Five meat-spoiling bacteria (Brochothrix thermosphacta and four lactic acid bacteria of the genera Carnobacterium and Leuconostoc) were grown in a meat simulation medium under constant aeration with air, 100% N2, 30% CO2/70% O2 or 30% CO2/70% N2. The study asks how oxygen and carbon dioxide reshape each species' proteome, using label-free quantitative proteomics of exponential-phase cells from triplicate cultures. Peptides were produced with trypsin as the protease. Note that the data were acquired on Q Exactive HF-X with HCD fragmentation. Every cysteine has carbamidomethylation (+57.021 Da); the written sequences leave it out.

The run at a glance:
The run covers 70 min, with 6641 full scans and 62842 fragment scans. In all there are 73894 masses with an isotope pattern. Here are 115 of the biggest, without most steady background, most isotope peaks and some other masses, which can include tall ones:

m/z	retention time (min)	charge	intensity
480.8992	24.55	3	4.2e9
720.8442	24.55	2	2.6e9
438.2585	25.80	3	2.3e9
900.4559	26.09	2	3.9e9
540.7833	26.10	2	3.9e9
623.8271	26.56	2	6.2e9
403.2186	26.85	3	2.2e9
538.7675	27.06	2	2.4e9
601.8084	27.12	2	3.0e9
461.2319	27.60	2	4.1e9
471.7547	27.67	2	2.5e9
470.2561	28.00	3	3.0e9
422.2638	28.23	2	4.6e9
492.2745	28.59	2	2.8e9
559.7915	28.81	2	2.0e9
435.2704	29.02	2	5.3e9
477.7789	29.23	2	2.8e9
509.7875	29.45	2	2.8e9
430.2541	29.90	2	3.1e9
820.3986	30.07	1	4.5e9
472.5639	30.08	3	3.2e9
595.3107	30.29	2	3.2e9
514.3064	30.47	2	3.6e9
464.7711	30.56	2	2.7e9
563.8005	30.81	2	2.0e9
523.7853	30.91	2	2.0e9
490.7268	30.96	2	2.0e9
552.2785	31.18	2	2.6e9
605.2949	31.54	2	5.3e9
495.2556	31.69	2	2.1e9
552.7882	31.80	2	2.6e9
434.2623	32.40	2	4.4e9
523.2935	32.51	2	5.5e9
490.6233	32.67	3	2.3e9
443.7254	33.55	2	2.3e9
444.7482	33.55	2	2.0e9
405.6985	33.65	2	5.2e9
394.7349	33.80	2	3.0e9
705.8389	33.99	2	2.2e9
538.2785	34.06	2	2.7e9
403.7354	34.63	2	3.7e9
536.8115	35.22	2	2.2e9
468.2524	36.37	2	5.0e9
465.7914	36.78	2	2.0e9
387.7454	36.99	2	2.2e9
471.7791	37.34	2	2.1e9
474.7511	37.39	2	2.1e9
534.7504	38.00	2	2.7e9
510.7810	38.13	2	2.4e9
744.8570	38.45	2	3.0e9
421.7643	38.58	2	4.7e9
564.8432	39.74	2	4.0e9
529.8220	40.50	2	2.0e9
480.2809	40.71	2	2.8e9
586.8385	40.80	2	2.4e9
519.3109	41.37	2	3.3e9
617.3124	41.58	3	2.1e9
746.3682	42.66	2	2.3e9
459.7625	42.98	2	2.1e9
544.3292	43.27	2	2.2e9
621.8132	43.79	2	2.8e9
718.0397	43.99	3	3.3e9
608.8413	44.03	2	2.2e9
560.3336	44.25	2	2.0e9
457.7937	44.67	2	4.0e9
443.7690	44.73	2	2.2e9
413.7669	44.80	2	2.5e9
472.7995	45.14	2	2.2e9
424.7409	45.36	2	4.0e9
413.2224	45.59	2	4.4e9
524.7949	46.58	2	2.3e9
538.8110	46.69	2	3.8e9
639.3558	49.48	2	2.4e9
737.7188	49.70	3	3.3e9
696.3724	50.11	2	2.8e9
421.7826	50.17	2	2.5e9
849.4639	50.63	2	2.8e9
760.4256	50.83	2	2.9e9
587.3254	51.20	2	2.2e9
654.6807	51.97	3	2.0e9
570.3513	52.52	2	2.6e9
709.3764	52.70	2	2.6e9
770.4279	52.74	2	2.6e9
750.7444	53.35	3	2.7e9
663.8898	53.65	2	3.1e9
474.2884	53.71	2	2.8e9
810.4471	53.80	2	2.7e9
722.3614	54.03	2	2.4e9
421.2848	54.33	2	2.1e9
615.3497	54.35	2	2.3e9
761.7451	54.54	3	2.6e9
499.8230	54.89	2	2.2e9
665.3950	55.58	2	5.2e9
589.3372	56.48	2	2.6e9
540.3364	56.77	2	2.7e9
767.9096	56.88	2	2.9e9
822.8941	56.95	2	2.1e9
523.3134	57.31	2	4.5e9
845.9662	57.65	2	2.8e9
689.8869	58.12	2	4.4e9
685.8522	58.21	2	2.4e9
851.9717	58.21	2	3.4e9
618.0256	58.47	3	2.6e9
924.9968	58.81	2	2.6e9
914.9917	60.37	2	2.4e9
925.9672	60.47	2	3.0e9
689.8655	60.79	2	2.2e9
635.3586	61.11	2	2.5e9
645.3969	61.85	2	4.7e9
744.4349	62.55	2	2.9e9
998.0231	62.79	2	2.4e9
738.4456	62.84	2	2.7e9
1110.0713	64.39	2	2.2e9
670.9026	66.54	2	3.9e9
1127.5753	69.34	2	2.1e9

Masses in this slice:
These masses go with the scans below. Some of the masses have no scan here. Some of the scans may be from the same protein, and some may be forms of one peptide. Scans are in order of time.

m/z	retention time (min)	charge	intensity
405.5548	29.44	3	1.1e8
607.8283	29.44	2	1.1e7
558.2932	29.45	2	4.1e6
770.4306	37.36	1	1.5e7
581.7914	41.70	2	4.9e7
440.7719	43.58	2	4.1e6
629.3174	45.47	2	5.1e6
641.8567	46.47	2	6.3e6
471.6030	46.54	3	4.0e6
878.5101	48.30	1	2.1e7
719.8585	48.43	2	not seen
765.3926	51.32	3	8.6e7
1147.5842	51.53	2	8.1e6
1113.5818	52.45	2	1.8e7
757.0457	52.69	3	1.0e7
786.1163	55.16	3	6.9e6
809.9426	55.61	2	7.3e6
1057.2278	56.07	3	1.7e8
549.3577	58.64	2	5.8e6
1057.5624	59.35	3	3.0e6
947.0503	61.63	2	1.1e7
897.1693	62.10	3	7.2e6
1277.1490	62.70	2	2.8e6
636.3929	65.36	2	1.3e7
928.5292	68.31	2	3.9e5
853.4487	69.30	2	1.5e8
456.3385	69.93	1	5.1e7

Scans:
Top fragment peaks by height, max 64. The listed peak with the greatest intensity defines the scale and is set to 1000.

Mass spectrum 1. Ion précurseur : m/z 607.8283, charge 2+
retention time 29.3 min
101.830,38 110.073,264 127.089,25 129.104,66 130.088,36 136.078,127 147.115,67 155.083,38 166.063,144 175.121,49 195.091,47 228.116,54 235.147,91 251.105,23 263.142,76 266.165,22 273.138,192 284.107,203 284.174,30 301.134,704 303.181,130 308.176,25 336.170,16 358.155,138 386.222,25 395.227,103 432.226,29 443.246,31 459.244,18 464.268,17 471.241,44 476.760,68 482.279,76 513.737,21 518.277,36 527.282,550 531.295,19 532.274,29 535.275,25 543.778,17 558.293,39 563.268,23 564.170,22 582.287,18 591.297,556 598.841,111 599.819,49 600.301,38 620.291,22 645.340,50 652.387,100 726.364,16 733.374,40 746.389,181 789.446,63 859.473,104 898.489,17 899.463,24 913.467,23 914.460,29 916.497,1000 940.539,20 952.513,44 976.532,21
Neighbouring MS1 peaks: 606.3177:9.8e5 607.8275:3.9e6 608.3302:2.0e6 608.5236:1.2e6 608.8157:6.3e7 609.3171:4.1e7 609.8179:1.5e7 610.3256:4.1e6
Fragment ions:
147.12 → y(1)
284.17 → y(2)
482.28 → y(4)
652.39 → y(6)
789.45 → y(7)
395.23 → y(7)++
952.51 → y(8)
476.76 → y(8)++
558.29 → y(9)++
263.14 → b(2)
563.27 → b(4)
620.29 → b(5)
733.37 → b(6)
129.10 → y(1)-H2O
130.09 → y(1)-NH3
266.17 → y(2)-H2O
464.27 → y(4)-H2O
386.22 → y(7)-H2O++
913.47 → b(8)-H2O
235.15 → a(2)
535.28 → a(4)
308.18 → int HGL
336.17 → int PTH
358.16 → int YHG
471.24 → int YHGL
110.07 → immonium H
136.08 → immonium Y
Putative peptide: VYYHGLPTHK 0.99

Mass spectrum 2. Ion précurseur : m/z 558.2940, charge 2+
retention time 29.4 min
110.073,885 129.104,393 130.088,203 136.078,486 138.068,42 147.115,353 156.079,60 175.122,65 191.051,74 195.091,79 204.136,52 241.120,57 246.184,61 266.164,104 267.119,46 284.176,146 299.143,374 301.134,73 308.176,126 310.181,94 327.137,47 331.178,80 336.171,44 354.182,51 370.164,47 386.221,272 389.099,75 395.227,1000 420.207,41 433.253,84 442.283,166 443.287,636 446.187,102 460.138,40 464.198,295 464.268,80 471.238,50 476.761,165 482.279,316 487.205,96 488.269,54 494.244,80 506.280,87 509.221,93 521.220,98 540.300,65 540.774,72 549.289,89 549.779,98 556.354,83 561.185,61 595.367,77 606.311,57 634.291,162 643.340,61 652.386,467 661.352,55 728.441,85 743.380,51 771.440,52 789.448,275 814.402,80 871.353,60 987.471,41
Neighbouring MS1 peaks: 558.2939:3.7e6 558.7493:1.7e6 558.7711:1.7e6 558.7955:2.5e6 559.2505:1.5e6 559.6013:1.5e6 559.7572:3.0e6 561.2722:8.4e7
Compared with scan 1, this peptide measures about 99.07 Da lighter. The two peak together, so the shorter may have broken off the longer in the ion source. The peaks in common include that scan's y(1), y(2), y(4), y(6), y(7), y(7)++ and y(8)++. Shifted by that mass: scan 1's b(4) to 464.20 (b(3) here), b(5) to 521.22 (b(4) here).
Fragment ions:
147.12 → y(1)
284.18 → y(2)
482.28 → y(4)
595.37 → y(5)
652.39 → y(6)
789.45 → y(7)
395.23 → y(7)++
476.76 → y(8)++
327.14 → b(2)
464.20 → b(3)
521.22 → b(4)
129.10 → y(1)-H2O
130.09 → y(1)-NH3
266.16 → y(2)-H2O
464.27 → y(4)-H2O
771.44 → y(7)-H2O
386.22 → y(7)-H2O++
446.19 → b(3)-H2O
814.40 → b(7)-H2O
299.14 → a(2)
549.29 → precursor-H2O++
549.78 → precursor-NH3++
195.09 → int HG
301.13 → int YH
308.18 → int HGL
336.17 → int PTH
471.24 → int YHGL
110.07 → immonium H
136.08 → immonium Y
Putative peptide: YYHGLPTHK 0.99

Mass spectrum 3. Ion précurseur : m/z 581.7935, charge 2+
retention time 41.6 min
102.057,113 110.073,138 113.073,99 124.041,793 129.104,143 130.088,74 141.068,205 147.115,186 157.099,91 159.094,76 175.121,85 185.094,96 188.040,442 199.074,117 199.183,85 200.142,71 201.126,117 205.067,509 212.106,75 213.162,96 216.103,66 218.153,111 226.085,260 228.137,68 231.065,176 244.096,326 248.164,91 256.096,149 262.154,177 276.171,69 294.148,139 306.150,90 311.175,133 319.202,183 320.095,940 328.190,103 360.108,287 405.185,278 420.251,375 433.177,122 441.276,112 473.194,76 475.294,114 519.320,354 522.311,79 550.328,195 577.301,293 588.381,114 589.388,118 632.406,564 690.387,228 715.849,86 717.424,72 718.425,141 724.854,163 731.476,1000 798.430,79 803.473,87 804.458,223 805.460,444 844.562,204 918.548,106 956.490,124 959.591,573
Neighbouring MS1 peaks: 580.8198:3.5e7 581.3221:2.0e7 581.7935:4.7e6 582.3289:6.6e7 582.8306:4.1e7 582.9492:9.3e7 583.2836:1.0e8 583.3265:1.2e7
Fragment ions:
175.12 → y(1)
262.15 → y(2)
577.30 → y(5)
690.39 → y(6)
803.47 → y(7)
231.07 → b(2)
360.11 → b(3)
473.19 → b(4)
102.06 → immonium E
Putative peptide: DDELITVDSR 0.90
Likely co-fragmented peptide: GM(+15.99)DIVIVTTAK/2 at m/z 582.33, with y(1) 147.12, b(2) 205.07, y(2) 218.15, y(3) 319.20, b(3) 320.10, y(4) 420.25, y(5) 519.32, y(6) 632.41, y(7) 731.48, y(8) 844.56, y(9) 959.59

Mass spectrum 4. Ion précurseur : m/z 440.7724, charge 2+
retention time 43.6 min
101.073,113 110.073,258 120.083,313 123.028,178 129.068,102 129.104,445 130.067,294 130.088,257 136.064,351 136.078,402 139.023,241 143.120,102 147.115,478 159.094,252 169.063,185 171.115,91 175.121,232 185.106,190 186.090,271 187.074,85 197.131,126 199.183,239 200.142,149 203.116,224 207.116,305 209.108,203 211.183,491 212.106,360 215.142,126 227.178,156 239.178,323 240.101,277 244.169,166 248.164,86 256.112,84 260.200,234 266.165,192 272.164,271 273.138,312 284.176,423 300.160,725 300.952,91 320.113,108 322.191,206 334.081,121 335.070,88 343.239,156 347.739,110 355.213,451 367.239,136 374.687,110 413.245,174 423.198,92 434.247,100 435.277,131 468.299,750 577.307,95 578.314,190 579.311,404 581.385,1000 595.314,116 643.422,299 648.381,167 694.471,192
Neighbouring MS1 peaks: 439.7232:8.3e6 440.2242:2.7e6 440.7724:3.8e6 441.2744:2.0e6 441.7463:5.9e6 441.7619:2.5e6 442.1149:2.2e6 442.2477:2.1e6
Fragment ions: none made
Putative peptide: no reliable match

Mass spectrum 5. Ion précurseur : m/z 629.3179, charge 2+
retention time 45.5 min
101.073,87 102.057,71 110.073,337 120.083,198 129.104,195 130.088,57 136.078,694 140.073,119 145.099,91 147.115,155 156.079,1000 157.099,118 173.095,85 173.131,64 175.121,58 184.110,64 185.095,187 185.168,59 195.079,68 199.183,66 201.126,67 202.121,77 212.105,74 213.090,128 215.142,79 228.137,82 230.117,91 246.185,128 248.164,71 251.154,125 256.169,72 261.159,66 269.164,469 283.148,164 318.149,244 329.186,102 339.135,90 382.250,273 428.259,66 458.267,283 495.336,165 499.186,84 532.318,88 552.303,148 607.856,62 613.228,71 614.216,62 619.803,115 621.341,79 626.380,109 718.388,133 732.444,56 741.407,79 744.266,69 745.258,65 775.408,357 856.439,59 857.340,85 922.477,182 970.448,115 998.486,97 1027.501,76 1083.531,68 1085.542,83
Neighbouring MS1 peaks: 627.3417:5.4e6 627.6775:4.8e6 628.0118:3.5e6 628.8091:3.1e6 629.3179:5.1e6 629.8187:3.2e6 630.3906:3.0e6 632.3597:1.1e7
Fragment ions:
147.12 → y(1)
246.19 → y(2)
458.27 → y(4)
621.34 → y(5)
718.39 → y(6)
775.41 → y(7)
922.48 → y(8)
1085.54 → y(9)
173.10 → b(2)
129.10 → y(1)-H2O
130.09 → y(1)-NH3
318.15 → b(3)-H2O
145.10 → a(2)
120.08 → immonium F
136.08 → immonium Y
Putative peptide: ATYFGPYPDVK 0.99

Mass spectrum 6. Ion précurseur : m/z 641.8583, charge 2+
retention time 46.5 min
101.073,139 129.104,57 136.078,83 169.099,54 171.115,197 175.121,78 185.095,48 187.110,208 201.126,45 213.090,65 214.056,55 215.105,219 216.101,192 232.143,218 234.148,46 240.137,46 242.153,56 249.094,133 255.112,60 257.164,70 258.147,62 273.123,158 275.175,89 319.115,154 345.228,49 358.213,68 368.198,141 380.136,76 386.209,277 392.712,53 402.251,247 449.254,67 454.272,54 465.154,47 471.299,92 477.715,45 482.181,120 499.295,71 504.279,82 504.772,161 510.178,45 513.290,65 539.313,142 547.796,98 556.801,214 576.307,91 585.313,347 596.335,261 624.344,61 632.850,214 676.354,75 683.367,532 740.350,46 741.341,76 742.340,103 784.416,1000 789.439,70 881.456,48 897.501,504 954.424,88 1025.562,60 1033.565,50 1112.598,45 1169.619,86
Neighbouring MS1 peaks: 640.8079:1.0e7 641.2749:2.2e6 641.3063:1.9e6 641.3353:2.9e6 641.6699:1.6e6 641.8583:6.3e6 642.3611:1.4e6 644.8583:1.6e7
Fragment ions:
175.12 → y(1)
232.14 → y(2)
345.23 → y(3)
402.25 → y(4)
539.31 → y(5)
596.34 → y(6)
683.37 → y(7)
784.42 → y(8)
392.71 → y(8)++
897.50 → y(9)
449.25 → y(9)++
1025.56 → y(10)
513.29 → y(10)++
1112.60 → y(11)
556.80 → y(11)++
1169.62 → y(12)
585.31 → y(12)++
171.12 → b(2)
258.15 → b(3)
386.21 → b(4)
499.30 → b(5)
881.46 → b(9)
504.28 → y(10)-H2O++
504.77 → y(10)-NH3++
547.80 → y(11)-H2O++
576.31 → y(12)-H2O++
240.14 → b(3)-H2O
368.20 → b(4)-H2O
1033.57 → b(11)-H2O
358.21 → a(4)
471.30 → a(5)
632.85 → precursor-H2O++
216.10 → int SQ
242.15 → int QL
255.11 → int GSQ-H2O
273.12 → int GSQ
101.07 → immonium Q
Putative peptide: IGSQLTSGHGIGR 0.99

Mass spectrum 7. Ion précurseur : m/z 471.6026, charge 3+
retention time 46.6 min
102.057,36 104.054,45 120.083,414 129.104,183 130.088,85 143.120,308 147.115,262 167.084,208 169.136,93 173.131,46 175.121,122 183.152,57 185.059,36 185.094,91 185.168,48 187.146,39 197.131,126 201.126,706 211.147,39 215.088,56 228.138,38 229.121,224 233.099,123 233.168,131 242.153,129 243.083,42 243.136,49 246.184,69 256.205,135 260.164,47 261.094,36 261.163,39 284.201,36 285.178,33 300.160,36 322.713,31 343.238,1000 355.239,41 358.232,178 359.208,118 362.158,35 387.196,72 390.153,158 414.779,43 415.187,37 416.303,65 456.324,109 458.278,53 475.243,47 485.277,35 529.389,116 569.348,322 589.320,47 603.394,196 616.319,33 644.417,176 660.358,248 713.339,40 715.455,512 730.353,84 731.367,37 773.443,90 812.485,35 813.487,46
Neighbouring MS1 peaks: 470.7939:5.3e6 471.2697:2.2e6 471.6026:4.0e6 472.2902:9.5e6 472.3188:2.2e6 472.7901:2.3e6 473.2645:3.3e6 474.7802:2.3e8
Fragment ions:
175.12 → y(1)
359.21 → y(3)
569.35 → y(5)
285.18 → y(5)++
485.28 → b(5)
616.32 → b(6)
730.35 → b(7)
228.14 → y(4)-NH3++
713.34 → b(7)-NH3
104.05 → immonium M
Putative peptide: KLGDAMNIPLPSR isolated at M+1 0.75

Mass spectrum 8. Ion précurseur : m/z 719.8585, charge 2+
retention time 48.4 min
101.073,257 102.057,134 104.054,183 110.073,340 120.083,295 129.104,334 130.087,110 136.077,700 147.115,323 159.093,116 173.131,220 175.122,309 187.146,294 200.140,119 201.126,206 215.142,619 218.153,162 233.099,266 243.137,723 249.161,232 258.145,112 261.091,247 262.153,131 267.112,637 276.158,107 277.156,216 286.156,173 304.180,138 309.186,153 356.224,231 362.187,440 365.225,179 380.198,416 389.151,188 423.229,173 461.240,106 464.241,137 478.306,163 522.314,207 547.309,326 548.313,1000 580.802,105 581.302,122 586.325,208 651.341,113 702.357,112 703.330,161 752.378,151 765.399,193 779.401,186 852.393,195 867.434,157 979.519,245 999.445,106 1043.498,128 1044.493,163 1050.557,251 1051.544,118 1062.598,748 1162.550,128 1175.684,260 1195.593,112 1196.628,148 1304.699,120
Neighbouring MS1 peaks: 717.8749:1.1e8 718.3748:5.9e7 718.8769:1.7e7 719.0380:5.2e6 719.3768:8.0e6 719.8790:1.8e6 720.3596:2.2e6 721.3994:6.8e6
Fragment ions:
147.12 → y(1)
276.16 → y(2)
423.23 → y(3)
779.40 → y(6)
979.52 → y(8)
1050.56 → y(9)
261.09 → b(2)
389.15 → b(3)
129.10 → y(1)-H2O
130.09 → y(1)-NH3
258.15 → y(2)-H2O
580.80 → y(10)-H2O++
581.30 → y(10)-NH3++
999.45 → b(9)-NH3
233.10 → a(2)
101.07 → immonium Q
102.06 → immonium E
104.05 → immonium M
120.08 → immonium F
Putative peptide: MQ(+0.98)QASLNLEFEK 0.99

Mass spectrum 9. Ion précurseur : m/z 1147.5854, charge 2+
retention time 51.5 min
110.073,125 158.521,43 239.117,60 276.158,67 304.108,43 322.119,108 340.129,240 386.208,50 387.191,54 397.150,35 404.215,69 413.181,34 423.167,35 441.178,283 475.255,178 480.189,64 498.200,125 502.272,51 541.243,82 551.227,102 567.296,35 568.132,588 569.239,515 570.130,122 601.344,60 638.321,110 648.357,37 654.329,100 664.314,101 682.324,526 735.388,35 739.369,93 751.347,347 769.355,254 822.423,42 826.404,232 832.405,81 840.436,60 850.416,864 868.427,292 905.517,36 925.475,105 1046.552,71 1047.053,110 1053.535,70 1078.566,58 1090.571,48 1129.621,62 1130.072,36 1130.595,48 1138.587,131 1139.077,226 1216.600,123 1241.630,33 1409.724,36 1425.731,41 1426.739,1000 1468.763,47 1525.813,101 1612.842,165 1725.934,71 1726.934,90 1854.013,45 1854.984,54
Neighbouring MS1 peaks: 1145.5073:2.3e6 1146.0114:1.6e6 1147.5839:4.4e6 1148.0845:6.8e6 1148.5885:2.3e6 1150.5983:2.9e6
Fragment ions:
276.16 → y(2)
404.22 → y(3)
475.26 → y(4)
638.32 → y(5)
739.37 → y(6)
826.40 → y(7)
925.48 → y(8)
1053.54 → y(9)
1216.60 → y(10)
1426.74 → y(12)
1525.81 → y(13)
1612.84 → y(14)
1725.93 → y(15)
1046.55 → y(19)++
340.13 → b(3)
441.18 → b(4)
498.20 → b(5)
569.24 → b(6)
682.32 → b(7)
769.36 → b(8)
868.43 → b(9)
1078.57 → b(11)
1241.63 → b(12)
1468.76 → b(14)
386.21 → y(3)-H2O
387.19 → y(3)-NH3
1409.72 → y(12)-NH3
322.12 → b(3)-H2O
423.17 → b(4)-H2O
480.19 → b(5)-H2O
551.23 → b(6)-H2O
664.31 → b(7)-H2O
751.35 → b(8)-H2O
850.42 → b(9)-H2O
413.18 → a(4)
541.24 → a(6)
654.33 → a(7)
840.44 → a(9)
1138.59 → precursor-H2O++
1139.08 → precursor-NH3++
239.12 → int HT
502.27 → int PIYQ
601.34 → int PIYQV
110.07 → immonium H
1047.05 → y(19)++ M+1
1726.93 → y(15) M+1
Putative peptide: DSHTGALSVPIYQVSTYAQEK 0.99

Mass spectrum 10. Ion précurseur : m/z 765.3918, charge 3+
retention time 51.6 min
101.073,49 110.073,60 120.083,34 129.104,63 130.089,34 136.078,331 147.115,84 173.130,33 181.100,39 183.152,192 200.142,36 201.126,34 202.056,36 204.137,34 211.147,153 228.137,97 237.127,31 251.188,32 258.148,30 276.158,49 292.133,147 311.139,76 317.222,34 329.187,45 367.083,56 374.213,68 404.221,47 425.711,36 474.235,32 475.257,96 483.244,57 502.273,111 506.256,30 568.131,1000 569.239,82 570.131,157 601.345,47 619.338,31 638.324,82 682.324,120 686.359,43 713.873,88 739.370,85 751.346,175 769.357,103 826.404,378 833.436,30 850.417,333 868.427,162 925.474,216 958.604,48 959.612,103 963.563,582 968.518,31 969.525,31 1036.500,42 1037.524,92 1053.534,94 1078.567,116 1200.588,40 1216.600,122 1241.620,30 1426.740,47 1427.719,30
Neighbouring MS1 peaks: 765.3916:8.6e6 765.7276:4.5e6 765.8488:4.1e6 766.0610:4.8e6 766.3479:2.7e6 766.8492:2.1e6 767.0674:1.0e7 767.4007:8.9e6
The same neutral mass as scan 9, in a different charge state and at about the same time. Recurring here: that scan's y(4), y(5), y(6), y(7), y(8), y(9), y(10) and y(12).
Fragment ions:
147.12 → y(1)
276.16 → y(2)
404.22 → y(3)
475.26 → y(4)
638.32 → y(5)
739.37 → y(6)
826.40 → y(7)
925.47 → y(8)
1053.53 → y(9)
1216.60 → y(10)
1426.74 → y(12)
713.87 → y(12)++
569.24 → b(6)
682.32 → b(7)
769.36 → b(8)
868.43 → b(9)
483.24 → b(10)++
1078.57 → b(11)
129.10 → y(1)-H2O
130.09 → y(1)-NH3
258.15 → y(2)-H2O
1036.50 → y(9)-NH3
751.35 → b(8)-H2O
850.42 → b(9)-H2O
425.71 → b(9)-H2O++
474.24 → b(10)-H2O++
173.13 → int LS-CO
183.15 → int PI-CO
200.14 → int QV-CO
201.13 → int LS
211.15 → int PI
228.14 → int QV
292.13 → int YQ
329.19 → int GALS
374.21 → int PIY
502.27 → int PIYQ
601.35 → int PIYQV
101.07 → immonium Q
110.07 → immonium H
136.08 → immonium Y
Putative peptide: DSHTGALSVPIYQVSTYAQEK 0.99

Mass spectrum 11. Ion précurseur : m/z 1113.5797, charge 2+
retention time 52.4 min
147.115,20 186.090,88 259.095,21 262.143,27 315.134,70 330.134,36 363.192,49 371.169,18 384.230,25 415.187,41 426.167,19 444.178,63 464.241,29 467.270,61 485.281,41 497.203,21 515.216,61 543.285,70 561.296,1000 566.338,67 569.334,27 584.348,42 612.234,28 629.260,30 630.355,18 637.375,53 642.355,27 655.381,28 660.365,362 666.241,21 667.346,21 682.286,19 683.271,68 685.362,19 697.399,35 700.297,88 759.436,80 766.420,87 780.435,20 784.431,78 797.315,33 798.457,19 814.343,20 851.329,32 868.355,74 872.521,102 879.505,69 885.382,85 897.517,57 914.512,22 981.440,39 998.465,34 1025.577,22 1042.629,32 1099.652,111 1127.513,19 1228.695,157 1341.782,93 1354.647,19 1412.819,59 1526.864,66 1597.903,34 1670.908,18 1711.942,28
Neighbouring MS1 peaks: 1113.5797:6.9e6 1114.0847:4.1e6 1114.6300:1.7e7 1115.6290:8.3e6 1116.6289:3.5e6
Fragment ions:
147.12 → y(1)
262.14 → y(2)
363.19 → y(3)
464.24 → y(4)
561.30 → y(5)
660.37 → y(6)
759.44 → y(7)
872.52 → y(8)
1042.63 → y(10)
1099.65 → y(11)
1228.70 → y(12)
1341.78 → y(13)
1412.82 → y(14)
1526.86 → y(15)
1597.90 → y(16)
1711.94 → y(17)
186.09 → b(2)
315.13 → b(3)
444.18 → b(4)
515.22 → b(5)
629.26 → b(6)
700.30 → b(7)
814.34 → b(8)
885.38 → b(9)
998.47 → b(10)
1127.51 → b(11)
1354.65 → b(14)
543.29 → y(5)-H2O
642.36 → y(6)-H2O
426.17 → b(4)-H2O
497.20 → b(5)-H2O
612.23 → b(6)-NH3
682.29 → b(7)-H2O
683.27 → b(7)-NH3
797.32 → b(8)-NH3
868.36 → b(9)-NH3
981.44 → b(10)-NH3
259.10 → int EE
330.13 → int AEE
371.17 → int ANAN
415.19 → int PTTD
Putative peptide: NAEEANANAIEGGILVVPTTDK 0.99

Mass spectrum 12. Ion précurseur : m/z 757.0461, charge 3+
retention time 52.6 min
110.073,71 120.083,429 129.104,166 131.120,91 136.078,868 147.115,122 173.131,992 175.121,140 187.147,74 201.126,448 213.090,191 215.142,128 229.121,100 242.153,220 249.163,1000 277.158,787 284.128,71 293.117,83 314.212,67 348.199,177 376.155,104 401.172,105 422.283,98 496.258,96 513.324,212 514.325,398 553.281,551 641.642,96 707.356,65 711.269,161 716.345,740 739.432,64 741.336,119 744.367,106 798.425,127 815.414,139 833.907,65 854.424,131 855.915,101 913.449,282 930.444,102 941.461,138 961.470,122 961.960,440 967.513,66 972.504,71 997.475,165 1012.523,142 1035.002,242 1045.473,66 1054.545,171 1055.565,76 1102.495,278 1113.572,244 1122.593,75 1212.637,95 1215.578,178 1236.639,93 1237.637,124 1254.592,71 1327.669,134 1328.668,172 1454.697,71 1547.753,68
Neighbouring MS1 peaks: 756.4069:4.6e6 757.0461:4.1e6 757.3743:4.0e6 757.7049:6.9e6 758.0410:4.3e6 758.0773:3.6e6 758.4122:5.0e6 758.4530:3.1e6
Fragment ions:
175.12 → y(1)
496.26 → y(4)
553.28 → y(5)
716.35 → y(6)
815.41 → y(7)
930.44 → y(8)
1045.47 → y(9)
1102.50 → y(10)
1215.58 → y(11)
1328.67 → y(12)
961.47 → y(18)++
1035.00 → y(19)++
201.13 → b(2)
348.20 → b(3)
941.46 → b(9)
1054.55 → b(10)
173.13 → a(2)
401.17 → int LGDD
110.07 → immonium H
120.08 → immonium F
136.08 → immonium Y
Putative peptide: SLFGQGDHVILGDDVYGGTYR 0.99

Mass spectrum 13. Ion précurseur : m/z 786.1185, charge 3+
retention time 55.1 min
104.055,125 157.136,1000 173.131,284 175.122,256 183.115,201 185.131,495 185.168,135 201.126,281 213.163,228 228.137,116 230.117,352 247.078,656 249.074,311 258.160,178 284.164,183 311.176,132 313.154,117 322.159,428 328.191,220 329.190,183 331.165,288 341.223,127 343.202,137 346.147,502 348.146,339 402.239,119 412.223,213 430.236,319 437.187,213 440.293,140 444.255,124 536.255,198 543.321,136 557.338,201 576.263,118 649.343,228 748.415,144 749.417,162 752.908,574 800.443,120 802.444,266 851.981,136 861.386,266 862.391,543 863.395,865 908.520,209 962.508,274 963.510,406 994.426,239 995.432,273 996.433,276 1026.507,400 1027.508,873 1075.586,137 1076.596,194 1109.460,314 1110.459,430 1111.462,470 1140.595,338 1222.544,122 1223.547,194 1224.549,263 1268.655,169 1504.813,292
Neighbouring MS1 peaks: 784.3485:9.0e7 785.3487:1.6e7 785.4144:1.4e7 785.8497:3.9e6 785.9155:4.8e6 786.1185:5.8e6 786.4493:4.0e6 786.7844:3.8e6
Fragment ions:
557.34 → y(5)
1504.81 → y(13)
752.91 → y(13)++
802.44 → y(14)++
851.98 → y(15)++
908.52 → y(16)++
185.13 → b(2)
157.14 → a(2)
Putative peptide: AIEGGILVVPTTDKEYLPAIEK 0.90

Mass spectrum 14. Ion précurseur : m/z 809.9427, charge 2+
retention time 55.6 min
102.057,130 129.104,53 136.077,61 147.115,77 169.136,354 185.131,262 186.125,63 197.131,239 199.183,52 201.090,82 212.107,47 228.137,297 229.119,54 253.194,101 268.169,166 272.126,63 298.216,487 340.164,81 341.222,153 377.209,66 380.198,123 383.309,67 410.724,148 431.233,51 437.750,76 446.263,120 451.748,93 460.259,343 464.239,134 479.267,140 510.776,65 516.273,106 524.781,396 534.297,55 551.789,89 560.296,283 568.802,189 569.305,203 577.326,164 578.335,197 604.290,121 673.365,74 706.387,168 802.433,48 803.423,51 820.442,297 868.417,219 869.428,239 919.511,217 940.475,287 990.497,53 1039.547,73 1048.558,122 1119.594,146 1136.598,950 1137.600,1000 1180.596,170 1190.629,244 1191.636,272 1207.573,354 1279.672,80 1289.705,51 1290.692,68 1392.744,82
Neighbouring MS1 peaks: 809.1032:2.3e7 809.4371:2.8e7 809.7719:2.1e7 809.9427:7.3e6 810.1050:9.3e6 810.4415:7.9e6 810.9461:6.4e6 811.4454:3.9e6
Fragment ions:
147.12 → y(1)
868.42 → y(7)
1207.57 → y(10)
604.29 → y(10)++
185.13 → b(2)
298.22 → b(3)
129.10 → y(1)-H2O
136.08 → immonium Y
Putative peptide: LALLPNQPGCYLMK isolated at M+1 0.75

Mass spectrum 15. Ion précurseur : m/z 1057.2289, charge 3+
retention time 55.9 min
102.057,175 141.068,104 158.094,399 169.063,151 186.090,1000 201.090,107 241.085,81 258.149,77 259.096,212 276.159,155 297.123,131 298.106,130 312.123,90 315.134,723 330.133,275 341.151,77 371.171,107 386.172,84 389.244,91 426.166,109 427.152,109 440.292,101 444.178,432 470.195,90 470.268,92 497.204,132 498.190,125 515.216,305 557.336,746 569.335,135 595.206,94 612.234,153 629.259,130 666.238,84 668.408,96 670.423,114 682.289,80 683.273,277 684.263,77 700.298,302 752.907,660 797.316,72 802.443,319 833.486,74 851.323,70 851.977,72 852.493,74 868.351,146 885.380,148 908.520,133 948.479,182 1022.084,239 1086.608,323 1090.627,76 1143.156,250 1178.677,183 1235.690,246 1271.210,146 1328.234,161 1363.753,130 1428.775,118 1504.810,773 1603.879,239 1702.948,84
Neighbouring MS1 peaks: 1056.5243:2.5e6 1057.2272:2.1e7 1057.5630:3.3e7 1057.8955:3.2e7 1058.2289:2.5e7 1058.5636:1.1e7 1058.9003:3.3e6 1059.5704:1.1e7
Relative to scan 13, this peptide measures about 813.33 Da heavier. Recurring here: that scan's y(5), y(13), y(13)++, y(14)++, y(15)++ and y(16)++.
Fragment ions:
276.16 → y(2)
389.24 → y(3)
557.34 → y(5)
670.42 → y(6)
833.49 → y(7)
1090.63 → y(9)
1504.81 → y(13)
752.91 → y(13)++
1603.88 → y(14)
802.44 → y(14)++
1702.95 → y(15)
851.98 → y(15)++
908.52 → y(16)++
1022.08 → y(19)++
1086.61 → y(20)++
1143.16 → y(21)++
1178.68 → y(22)++
1235.69 → y(23)++
1271.21 → y(24)++
1328.23 → y(25)++
1363.75 → y(26)++
186.09 → b(2)
315.13 → b(3)
444.18 → b(4)
515.22 → b(5)
629.26 → b(6)
700.30 → b(7)
885.38 → b(9)
258.15 → y(2)-H2O
169.06 → b(2)-NH3
297.12 → b(3)-H2O
298.11 → b(3)-NH3
426.17 → b(4)-H2O
427.15 → b(4)-NH3
497.20 → b(5)-H2O
498.19 → b(5)-NH3
612.23 → b(6)-NH3
682.29 → b(7)-H2O
683.27 → b(7)-NH3
797.32 → b(8)-NH3
868.35 → b(9)-NH3
158.09 → a(2)
201.09 → int AE
241.09 → int EE-H2O
259.10 → int EE
312.12 → int AEE-H2O
330.13 → int AEE
371.17 → int ANAN
386.17 → int EANA
102.06 → immonium E
Putative peptide: NAEEANANAIEGGILVVPTTDKEYLPAIEK 0.99

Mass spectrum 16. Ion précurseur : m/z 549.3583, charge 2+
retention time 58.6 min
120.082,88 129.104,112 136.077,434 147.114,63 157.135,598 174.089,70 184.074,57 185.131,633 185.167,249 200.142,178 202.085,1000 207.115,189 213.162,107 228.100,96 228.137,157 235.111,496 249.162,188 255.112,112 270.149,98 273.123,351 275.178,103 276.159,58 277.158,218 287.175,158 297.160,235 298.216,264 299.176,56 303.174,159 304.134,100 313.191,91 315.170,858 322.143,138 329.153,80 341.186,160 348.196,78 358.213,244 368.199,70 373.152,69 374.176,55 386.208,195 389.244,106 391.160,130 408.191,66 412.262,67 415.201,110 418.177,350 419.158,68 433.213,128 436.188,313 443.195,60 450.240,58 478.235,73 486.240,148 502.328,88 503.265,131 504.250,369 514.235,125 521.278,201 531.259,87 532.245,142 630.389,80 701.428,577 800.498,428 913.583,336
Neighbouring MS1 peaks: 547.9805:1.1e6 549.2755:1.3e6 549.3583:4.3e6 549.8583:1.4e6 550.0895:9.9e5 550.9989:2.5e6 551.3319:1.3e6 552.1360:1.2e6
Fragment ions:
147.11 → y(1)
276.16 → y(2)
389.24 → y(3)
502.33 → y(4)
630.39 → y(5)
701.43 → y(6)
800.50 → y(7)
913.58 → y(8)
185.13 → b(2)
298.22 → b(3)
129.10 → y(1)-H2O
157.14 → a(2)
299.18 → int VAQ
313.19 → int AQL
412.26 → int LVAQ
Putative peptide: ALLVAQLLEK 0.99

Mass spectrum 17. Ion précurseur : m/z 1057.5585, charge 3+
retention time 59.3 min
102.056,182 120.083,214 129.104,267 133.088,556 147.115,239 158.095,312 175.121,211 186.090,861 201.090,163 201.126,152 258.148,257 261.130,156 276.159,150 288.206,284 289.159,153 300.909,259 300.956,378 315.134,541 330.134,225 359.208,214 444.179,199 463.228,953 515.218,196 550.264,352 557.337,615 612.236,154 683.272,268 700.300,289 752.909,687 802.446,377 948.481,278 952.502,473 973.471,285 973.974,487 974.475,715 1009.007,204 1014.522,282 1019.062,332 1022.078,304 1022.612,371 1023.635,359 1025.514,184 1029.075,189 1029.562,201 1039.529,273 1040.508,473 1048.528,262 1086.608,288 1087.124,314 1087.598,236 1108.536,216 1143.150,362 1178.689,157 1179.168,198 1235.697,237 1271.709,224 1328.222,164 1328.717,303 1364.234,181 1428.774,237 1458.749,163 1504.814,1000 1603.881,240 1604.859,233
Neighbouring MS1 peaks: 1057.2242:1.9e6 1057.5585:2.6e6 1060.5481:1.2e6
Compared with scan 15, the neutral mass is about 0.99 Da heavier. Recurring here: that scan's y(5), y(13), y(13)++, y(14), y(14)++, y(19)++, y(20)++ and y(21)++. Moved by the same mass, divided by the ion's charge: that scan's y(24)++ to 1271.71, y(25)++ to 1328.72, y(26)++ to 1364.23.
Fragment ions:
147.12 → y(1)
276.16 → y(2)
557.34 → y(5)
1504.81 → y(13)
752.91 → y(13)++
1603.88 → y(14)
802.45 → y(14)++
1022.08 → y(19)++
1086.61 → y(20)++
1143.15 → y(21)++
1271.71 → y(24)++
1328.72 → y(25)++
1364.23 → y(26)++
1428.77 → y(27)++
186.09 → b(2)
315.13 → b(3)
444.18 → b(4)
515.22 → b(5)
700.30 → b(7)
129.10 → y(1)-H2O
258.15 → y(2)-H2O
612.24 → b(6)-NH3
683.27 → b(7)-NH3
158.10 → a(2)
201.09 → int AE
330.13 → int AEE
102.06 → immonium E
Putative peptide: NAEEANAN(+0.98)AIEGGILVVPTTDKEYLPAIEK 0.65; NAEEANANAIEGGILVVPTTDKEYLPAIEK isolated at M+1 0.20
The extra dalton could be deamidation or an isotope peak.

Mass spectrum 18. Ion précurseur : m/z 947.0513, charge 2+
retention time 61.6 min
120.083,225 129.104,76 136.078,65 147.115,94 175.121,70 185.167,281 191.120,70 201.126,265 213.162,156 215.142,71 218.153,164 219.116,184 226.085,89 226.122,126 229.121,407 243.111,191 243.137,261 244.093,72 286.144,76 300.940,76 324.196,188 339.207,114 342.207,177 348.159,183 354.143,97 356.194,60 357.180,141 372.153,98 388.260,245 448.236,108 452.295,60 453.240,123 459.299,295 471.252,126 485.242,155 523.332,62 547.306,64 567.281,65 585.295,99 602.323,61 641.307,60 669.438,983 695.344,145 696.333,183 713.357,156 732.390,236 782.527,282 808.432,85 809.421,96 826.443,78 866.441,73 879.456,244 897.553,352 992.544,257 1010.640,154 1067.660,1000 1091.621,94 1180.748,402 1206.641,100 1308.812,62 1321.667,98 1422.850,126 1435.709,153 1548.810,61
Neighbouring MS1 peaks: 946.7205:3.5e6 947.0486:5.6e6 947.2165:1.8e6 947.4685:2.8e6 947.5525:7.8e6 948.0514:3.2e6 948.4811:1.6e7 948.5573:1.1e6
Fragment ions:
147.12 → y(1)
218.15 → y(2)
388.26 → y(4)
459.30 → y(5)
669.44 → y(7)
782.53 → y(8)
897.55 → y(9)
1010.64 → y(10)
1067.66 → y(11)
1180.75 → y(12)
1308.81 → y(13)
1422.85 → y(14)
229.12 → b(2)
342.21 → b(3)
471.25 → b(4)
585.30 → b(5)
713.36 → b(6)
826.44 → b(7)
129.10 → y(1)-H2O
324.20 → b(3)-H2O
453.24 → b(4)-H2O
567.28 → b(5)-H2O
695.34 → b(6)-H2O
696.33 → b(6)-NH3
808.43 → b(7)-H2O
809.42 → b(7)-NH3
866.44 → b(8)-NH3
201.13 → a(2)
185.17 → int VL-CO
213.16 → int VL
215.14 → int LE-CO
243.11 → int NQ
243.14 → int LE
286.14 → int GLD
339.21 → int PIAG
357.18 → int LEN
452.30 → int PIAGL
485.24 → int LENQ
523.33 → int PIAGLA
Putative peptide: EVLENQLGLDIPIAGLAK 0.99

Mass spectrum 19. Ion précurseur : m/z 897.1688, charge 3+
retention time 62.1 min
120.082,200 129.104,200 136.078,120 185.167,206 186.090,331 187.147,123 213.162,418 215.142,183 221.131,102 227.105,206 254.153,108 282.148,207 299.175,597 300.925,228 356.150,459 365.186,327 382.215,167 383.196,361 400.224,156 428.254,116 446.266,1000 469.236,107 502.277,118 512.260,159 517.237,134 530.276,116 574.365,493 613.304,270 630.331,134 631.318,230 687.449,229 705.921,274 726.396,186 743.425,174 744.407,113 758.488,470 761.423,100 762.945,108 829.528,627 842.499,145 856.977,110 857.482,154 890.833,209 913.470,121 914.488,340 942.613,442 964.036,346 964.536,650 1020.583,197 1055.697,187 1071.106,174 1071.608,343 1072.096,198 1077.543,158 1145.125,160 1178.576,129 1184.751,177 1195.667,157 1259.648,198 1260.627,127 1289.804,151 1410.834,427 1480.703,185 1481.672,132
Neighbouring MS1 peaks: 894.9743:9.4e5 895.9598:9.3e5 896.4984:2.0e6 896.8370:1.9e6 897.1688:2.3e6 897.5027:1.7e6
Fragment ions:
446.27 → y(4)
574.37 → y(5)
687.45 → y(6)
758.49 → y(7)
829.53 → y(8)
942.61 → y(9)
1055.70 → y(10)
1184.75 → y(11)
1410.83 → y(13)
705.92 → y(13)++
762.95 → y(14)++
856.98 → y(16)++
914.49 → y(17)++
964.04 → y(18)++
1020.58 → y(19)++
1071.11 → y(20)++
186.09 → b(2)
299.18 → b(3)
400.22 → b(4)
761.42 → b(7)
129.10 → y(1)-H2O
428.25 → y(4)-H2O
282.15 → b(3)-NH3
382.22 → b(4)-H2O
383.20 → b(4)-NH3
530.28 → b(5)-NH3
630.33 → b(6)-H2O
631.32 → b(6)-NH3
743.43 → b(7)-H2O
744.41 → b(7)-NH3
842.50 → b(8)-H2O
1259.65 → b(12)-H2O
1260.63 → b(12)-NH3
890.83 → precursor-NH3+++
185.17 → int IV-CO
187.15 → int LT-CO
213.16 → int IV
215.14 → int LT
227.11 → int PE
356.15 → int PEE
469.24 → int PEEI
120.08 → immonium F
857.48 → y(16)++ M+1
964.54 → y(18)++ M+1
1071.61 → y(20)++ M+1
Putative peptide: QGLTFTIVDTSNPEEIIAAIKPTTK isolated at M+2 0.99

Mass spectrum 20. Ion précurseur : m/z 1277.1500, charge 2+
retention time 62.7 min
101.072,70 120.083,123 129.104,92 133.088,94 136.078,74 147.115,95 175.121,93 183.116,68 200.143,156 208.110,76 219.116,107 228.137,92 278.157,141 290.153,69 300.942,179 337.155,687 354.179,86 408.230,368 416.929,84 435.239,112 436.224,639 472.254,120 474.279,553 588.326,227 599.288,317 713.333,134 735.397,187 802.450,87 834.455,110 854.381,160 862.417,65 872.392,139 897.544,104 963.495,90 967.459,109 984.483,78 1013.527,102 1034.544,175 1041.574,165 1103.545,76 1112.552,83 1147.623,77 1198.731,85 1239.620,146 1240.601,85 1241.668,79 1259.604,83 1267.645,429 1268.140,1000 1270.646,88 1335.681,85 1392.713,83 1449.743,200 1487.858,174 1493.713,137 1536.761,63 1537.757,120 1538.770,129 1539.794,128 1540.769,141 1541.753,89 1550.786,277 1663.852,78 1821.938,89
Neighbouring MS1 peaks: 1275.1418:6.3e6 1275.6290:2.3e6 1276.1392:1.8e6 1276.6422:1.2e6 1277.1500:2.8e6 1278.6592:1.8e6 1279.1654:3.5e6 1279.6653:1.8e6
Fragment ions: none made
Putative peptide: none found

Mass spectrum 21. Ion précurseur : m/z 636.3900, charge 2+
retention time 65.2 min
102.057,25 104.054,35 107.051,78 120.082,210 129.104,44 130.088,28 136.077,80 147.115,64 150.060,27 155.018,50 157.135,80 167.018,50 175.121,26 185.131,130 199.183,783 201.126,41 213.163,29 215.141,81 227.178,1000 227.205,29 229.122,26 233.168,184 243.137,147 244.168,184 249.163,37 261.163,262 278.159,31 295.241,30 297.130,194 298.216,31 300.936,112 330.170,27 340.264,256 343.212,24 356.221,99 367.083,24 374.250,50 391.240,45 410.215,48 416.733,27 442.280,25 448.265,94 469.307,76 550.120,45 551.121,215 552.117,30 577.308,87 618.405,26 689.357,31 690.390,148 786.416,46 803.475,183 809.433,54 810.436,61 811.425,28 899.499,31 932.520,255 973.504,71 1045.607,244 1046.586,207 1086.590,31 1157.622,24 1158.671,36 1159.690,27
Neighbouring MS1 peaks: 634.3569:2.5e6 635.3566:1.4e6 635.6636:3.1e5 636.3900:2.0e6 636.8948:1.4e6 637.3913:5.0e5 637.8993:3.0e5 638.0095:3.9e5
Fragment ions:
147.12 → y(1)
244.17 → y(2)
391.24 → y(3)
448.27 → y(4)
577.31 → y(5)
690.39 → y(6)
803.48 → y(7)
932.52 → y(8)
1045.61 → y(9)
227.18 → b(2)
340.26 → b(3)
469.31 → b(4)
129.10 → y(1)-H2O
130.09 → y(1)-NH3
199.18 → a(2)
215.14 → int IE-CO
243.14 → int IE
356.22 → int LIE
102.06 → immonium E
120.08 → immonium F
Putative peptide: LLIEILEGFPK 0.99

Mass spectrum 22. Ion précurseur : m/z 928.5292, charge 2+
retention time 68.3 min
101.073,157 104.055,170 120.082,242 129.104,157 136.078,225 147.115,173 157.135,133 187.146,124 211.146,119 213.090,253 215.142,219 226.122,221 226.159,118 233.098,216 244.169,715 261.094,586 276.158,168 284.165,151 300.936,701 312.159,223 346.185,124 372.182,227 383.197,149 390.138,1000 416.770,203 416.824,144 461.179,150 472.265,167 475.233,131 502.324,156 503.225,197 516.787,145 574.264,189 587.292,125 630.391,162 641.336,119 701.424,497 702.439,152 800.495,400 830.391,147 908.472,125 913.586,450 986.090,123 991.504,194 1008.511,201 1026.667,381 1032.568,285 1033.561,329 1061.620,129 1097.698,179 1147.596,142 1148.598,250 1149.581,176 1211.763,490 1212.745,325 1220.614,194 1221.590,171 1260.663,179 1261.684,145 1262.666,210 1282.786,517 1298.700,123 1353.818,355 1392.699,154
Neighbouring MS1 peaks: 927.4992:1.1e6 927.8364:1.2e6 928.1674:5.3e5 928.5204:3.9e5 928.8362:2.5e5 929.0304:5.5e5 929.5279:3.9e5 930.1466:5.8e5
Relative to scan 16, the neutral mass is about 758.34 Da heavier. The peaks in common include scan 16's y(1), y(2), y(4), y(5), y(6), y(7) and y(8).
Fragment ions:
147.12 → y(1)
276.16 → y(2)
502.32 → y(4)
630.39 → y(5)
701.42 → y(6)
800.50 → y(7)
913.59 → y(8)
1026.67 → y(9)
1097.70 → y(10)
1211.76 → y(11)
1282.79 → y(12)
1353.82 → y(13)
261.09 → b(2)
390.14 → b(3)
503.23 → b(4)
574.26 → b(5)
830.39 → b(8)
129.10 → y(1)-H2O
233.10 → a(2)
372.18 → int EEL
101.07 → immonium Q
104.06 → immonium M
Putative peptide: MEELAANALLVAQLLEK 0.99

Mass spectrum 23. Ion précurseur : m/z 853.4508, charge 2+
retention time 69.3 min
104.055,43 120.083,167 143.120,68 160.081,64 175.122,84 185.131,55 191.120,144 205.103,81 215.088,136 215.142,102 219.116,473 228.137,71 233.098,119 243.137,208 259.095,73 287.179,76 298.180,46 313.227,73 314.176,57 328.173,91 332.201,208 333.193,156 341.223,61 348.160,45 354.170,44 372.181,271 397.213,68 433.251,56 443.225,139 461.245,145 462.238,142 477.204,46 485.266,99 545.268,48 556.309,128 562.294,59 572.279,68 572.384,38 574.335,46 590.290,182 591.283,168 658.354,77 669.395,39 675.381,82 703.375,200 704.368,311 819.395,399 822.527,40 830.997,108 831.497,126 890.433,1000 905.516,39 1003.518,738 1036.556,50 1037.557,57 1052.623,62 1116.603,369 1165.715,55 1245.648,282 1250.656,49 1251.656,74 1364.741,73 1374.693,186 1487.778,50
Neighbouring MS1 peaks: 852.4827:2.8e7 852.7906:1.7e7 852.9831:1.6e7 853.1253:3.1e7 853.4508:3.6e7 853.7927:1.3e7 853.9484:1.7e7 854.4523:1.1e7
Fragment ions:
175.12 → y(1)
333.19 → y(3)
462.24 → y(4)
591.28 → y(5)
704.37 → y(6)
819.40 → y(7)
890.43 → y(8)
1003.52 → y(9)
1116.60 → y(10)
1245.65 → y(11)
1374.69 → y(12)
1487.78 → y(13)
219.12 → b(2)
332.20 → b(3)
461.25 → b(4)
590.29 → b(5)
703.38 → b(6)
572.28 → b(5)-H2O
191.12 → a(2)
433.25 → a(4)
562.29 → a(5)
675.38 → a(6)
185.13 → int AL
215.14 → int LE-CO
243.14 → int LE
259.10 → int EE
314.18 → int ALE
354.17 → int LEE-H2O
372.18 → int LEE
485.27 → int LEEL
120.08 → immonium F
Putative peptide: FALEELIADLEEGTR 0.99

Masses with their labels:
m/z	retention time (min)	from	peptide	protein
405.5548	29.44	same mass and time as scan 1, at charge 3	VYYHGLPTHK	Cystathionine beta-lyase (A0AAW9K6J7)
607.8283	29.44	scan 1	VYYHGLPTHK	Cystathionine beta-lyase (A0AAW9K6J7)
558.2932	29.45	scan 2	YYHGLPTHK	Cystathionine beta-lyase (A0AAW9K6J7)
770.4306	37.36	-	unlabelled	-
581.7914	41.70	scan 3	DDELITVDSR	pyk
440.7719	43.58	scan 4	unlabelled	-
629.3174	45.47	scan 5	ATYFGPYPDVK	uvrC
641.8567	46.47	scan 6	IGSQLTSGHGIGR	pyk
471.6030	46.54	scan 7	KLGDAMNIPLPSR isolated at M+1 (uncertain)	uvrC, if the peptide is right
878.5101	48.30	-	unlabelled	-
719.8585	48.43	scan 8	MQ(+0.98)QASLNLEFEK	uvrC
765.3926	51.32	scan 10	DSHTGALSVPIYQVSTYAQEK	Cystathionine beta-lyase (A0AAW9K6J7)
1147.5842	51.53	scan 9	DSHTGALSVPIYQVSTYAQEK	Cystathionine beta-lyase (A0AAW9K6J7)
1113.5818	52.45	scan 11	NAEEANANAIEGGILVVPTTDK	pyk
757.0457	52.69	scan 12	SLFGQGDHVILGDDVYGGTYR	Cystathionine beta-lyase (A0AAW9K6J7)
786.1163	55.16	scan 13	AIEGGILVVPTTDKEYLPAIEK	pyk
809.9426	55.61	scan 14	LALLPNQPGCYLMK isolated at M+1 (uncertain)	uvrC, if the peptide is right
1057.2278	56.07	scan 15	NAEEANANAIEGGILVVPTTDKEYLPAIEK	pyk
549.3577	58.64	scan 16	ALLVAQLLEK	Cystathionine beta-lyase (A0AAW9K6J7)
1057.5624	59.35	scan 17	NAEEANAN(+0.98)AIEGGILVVPTTDKEYLPAIEK (uncertain)	pyk, if the peptide is right
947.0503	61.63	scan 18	EVLENQLGLDIPIAGLAK	uvrC
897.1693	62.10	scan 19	QGLTFTIVDTSNPEEIIAAIKPTTK isolated at M+2	Cystathionine beta-lyase (A0AAW9K6J7)
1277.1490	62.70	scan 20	unlabelled	-
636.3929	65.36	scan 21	LLIEILEGFPK	Uncharacterized protein (A0AAW9K6F8)
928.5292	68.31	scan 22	MEELAANALLVAQLLEK	Cystathionine beta-lyase (A0AAW9K6J7)
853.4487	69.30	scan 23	FALEELIADLEEGTR	Cystathionine beta-lyase (A0AAW9K6J7)
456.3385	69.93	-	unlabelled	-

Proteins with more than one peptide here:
- Scans 1, 2, 9, 10, 12, 16, 19, 22 and 23: 8 peptides of Cystathionine beta-lyase (RAK27_14275, A0AAW9K6J7). These scans cover residues 15-35, 53-67, 83-103, 112-136, 249-265 and 272-281 of its 381 residues.
- Scans 3, 6, 11, 13 and 15: 5 peptides of Pyruvate kinase (pyk, A0AAW9JYQ7). These scans cover residues 472-484, 496-525 and 564-573 of its 585 residues. Scan 17 may belong here too.
- Scans 5, 8 and 18: 3 peptides of UvrABC system protein C (uvrC, A0AAW9JUW2). These scans cover residues 124-134, 207-218 and 465-482 of its 602 residues. Scans 7 and 14 may belong here too.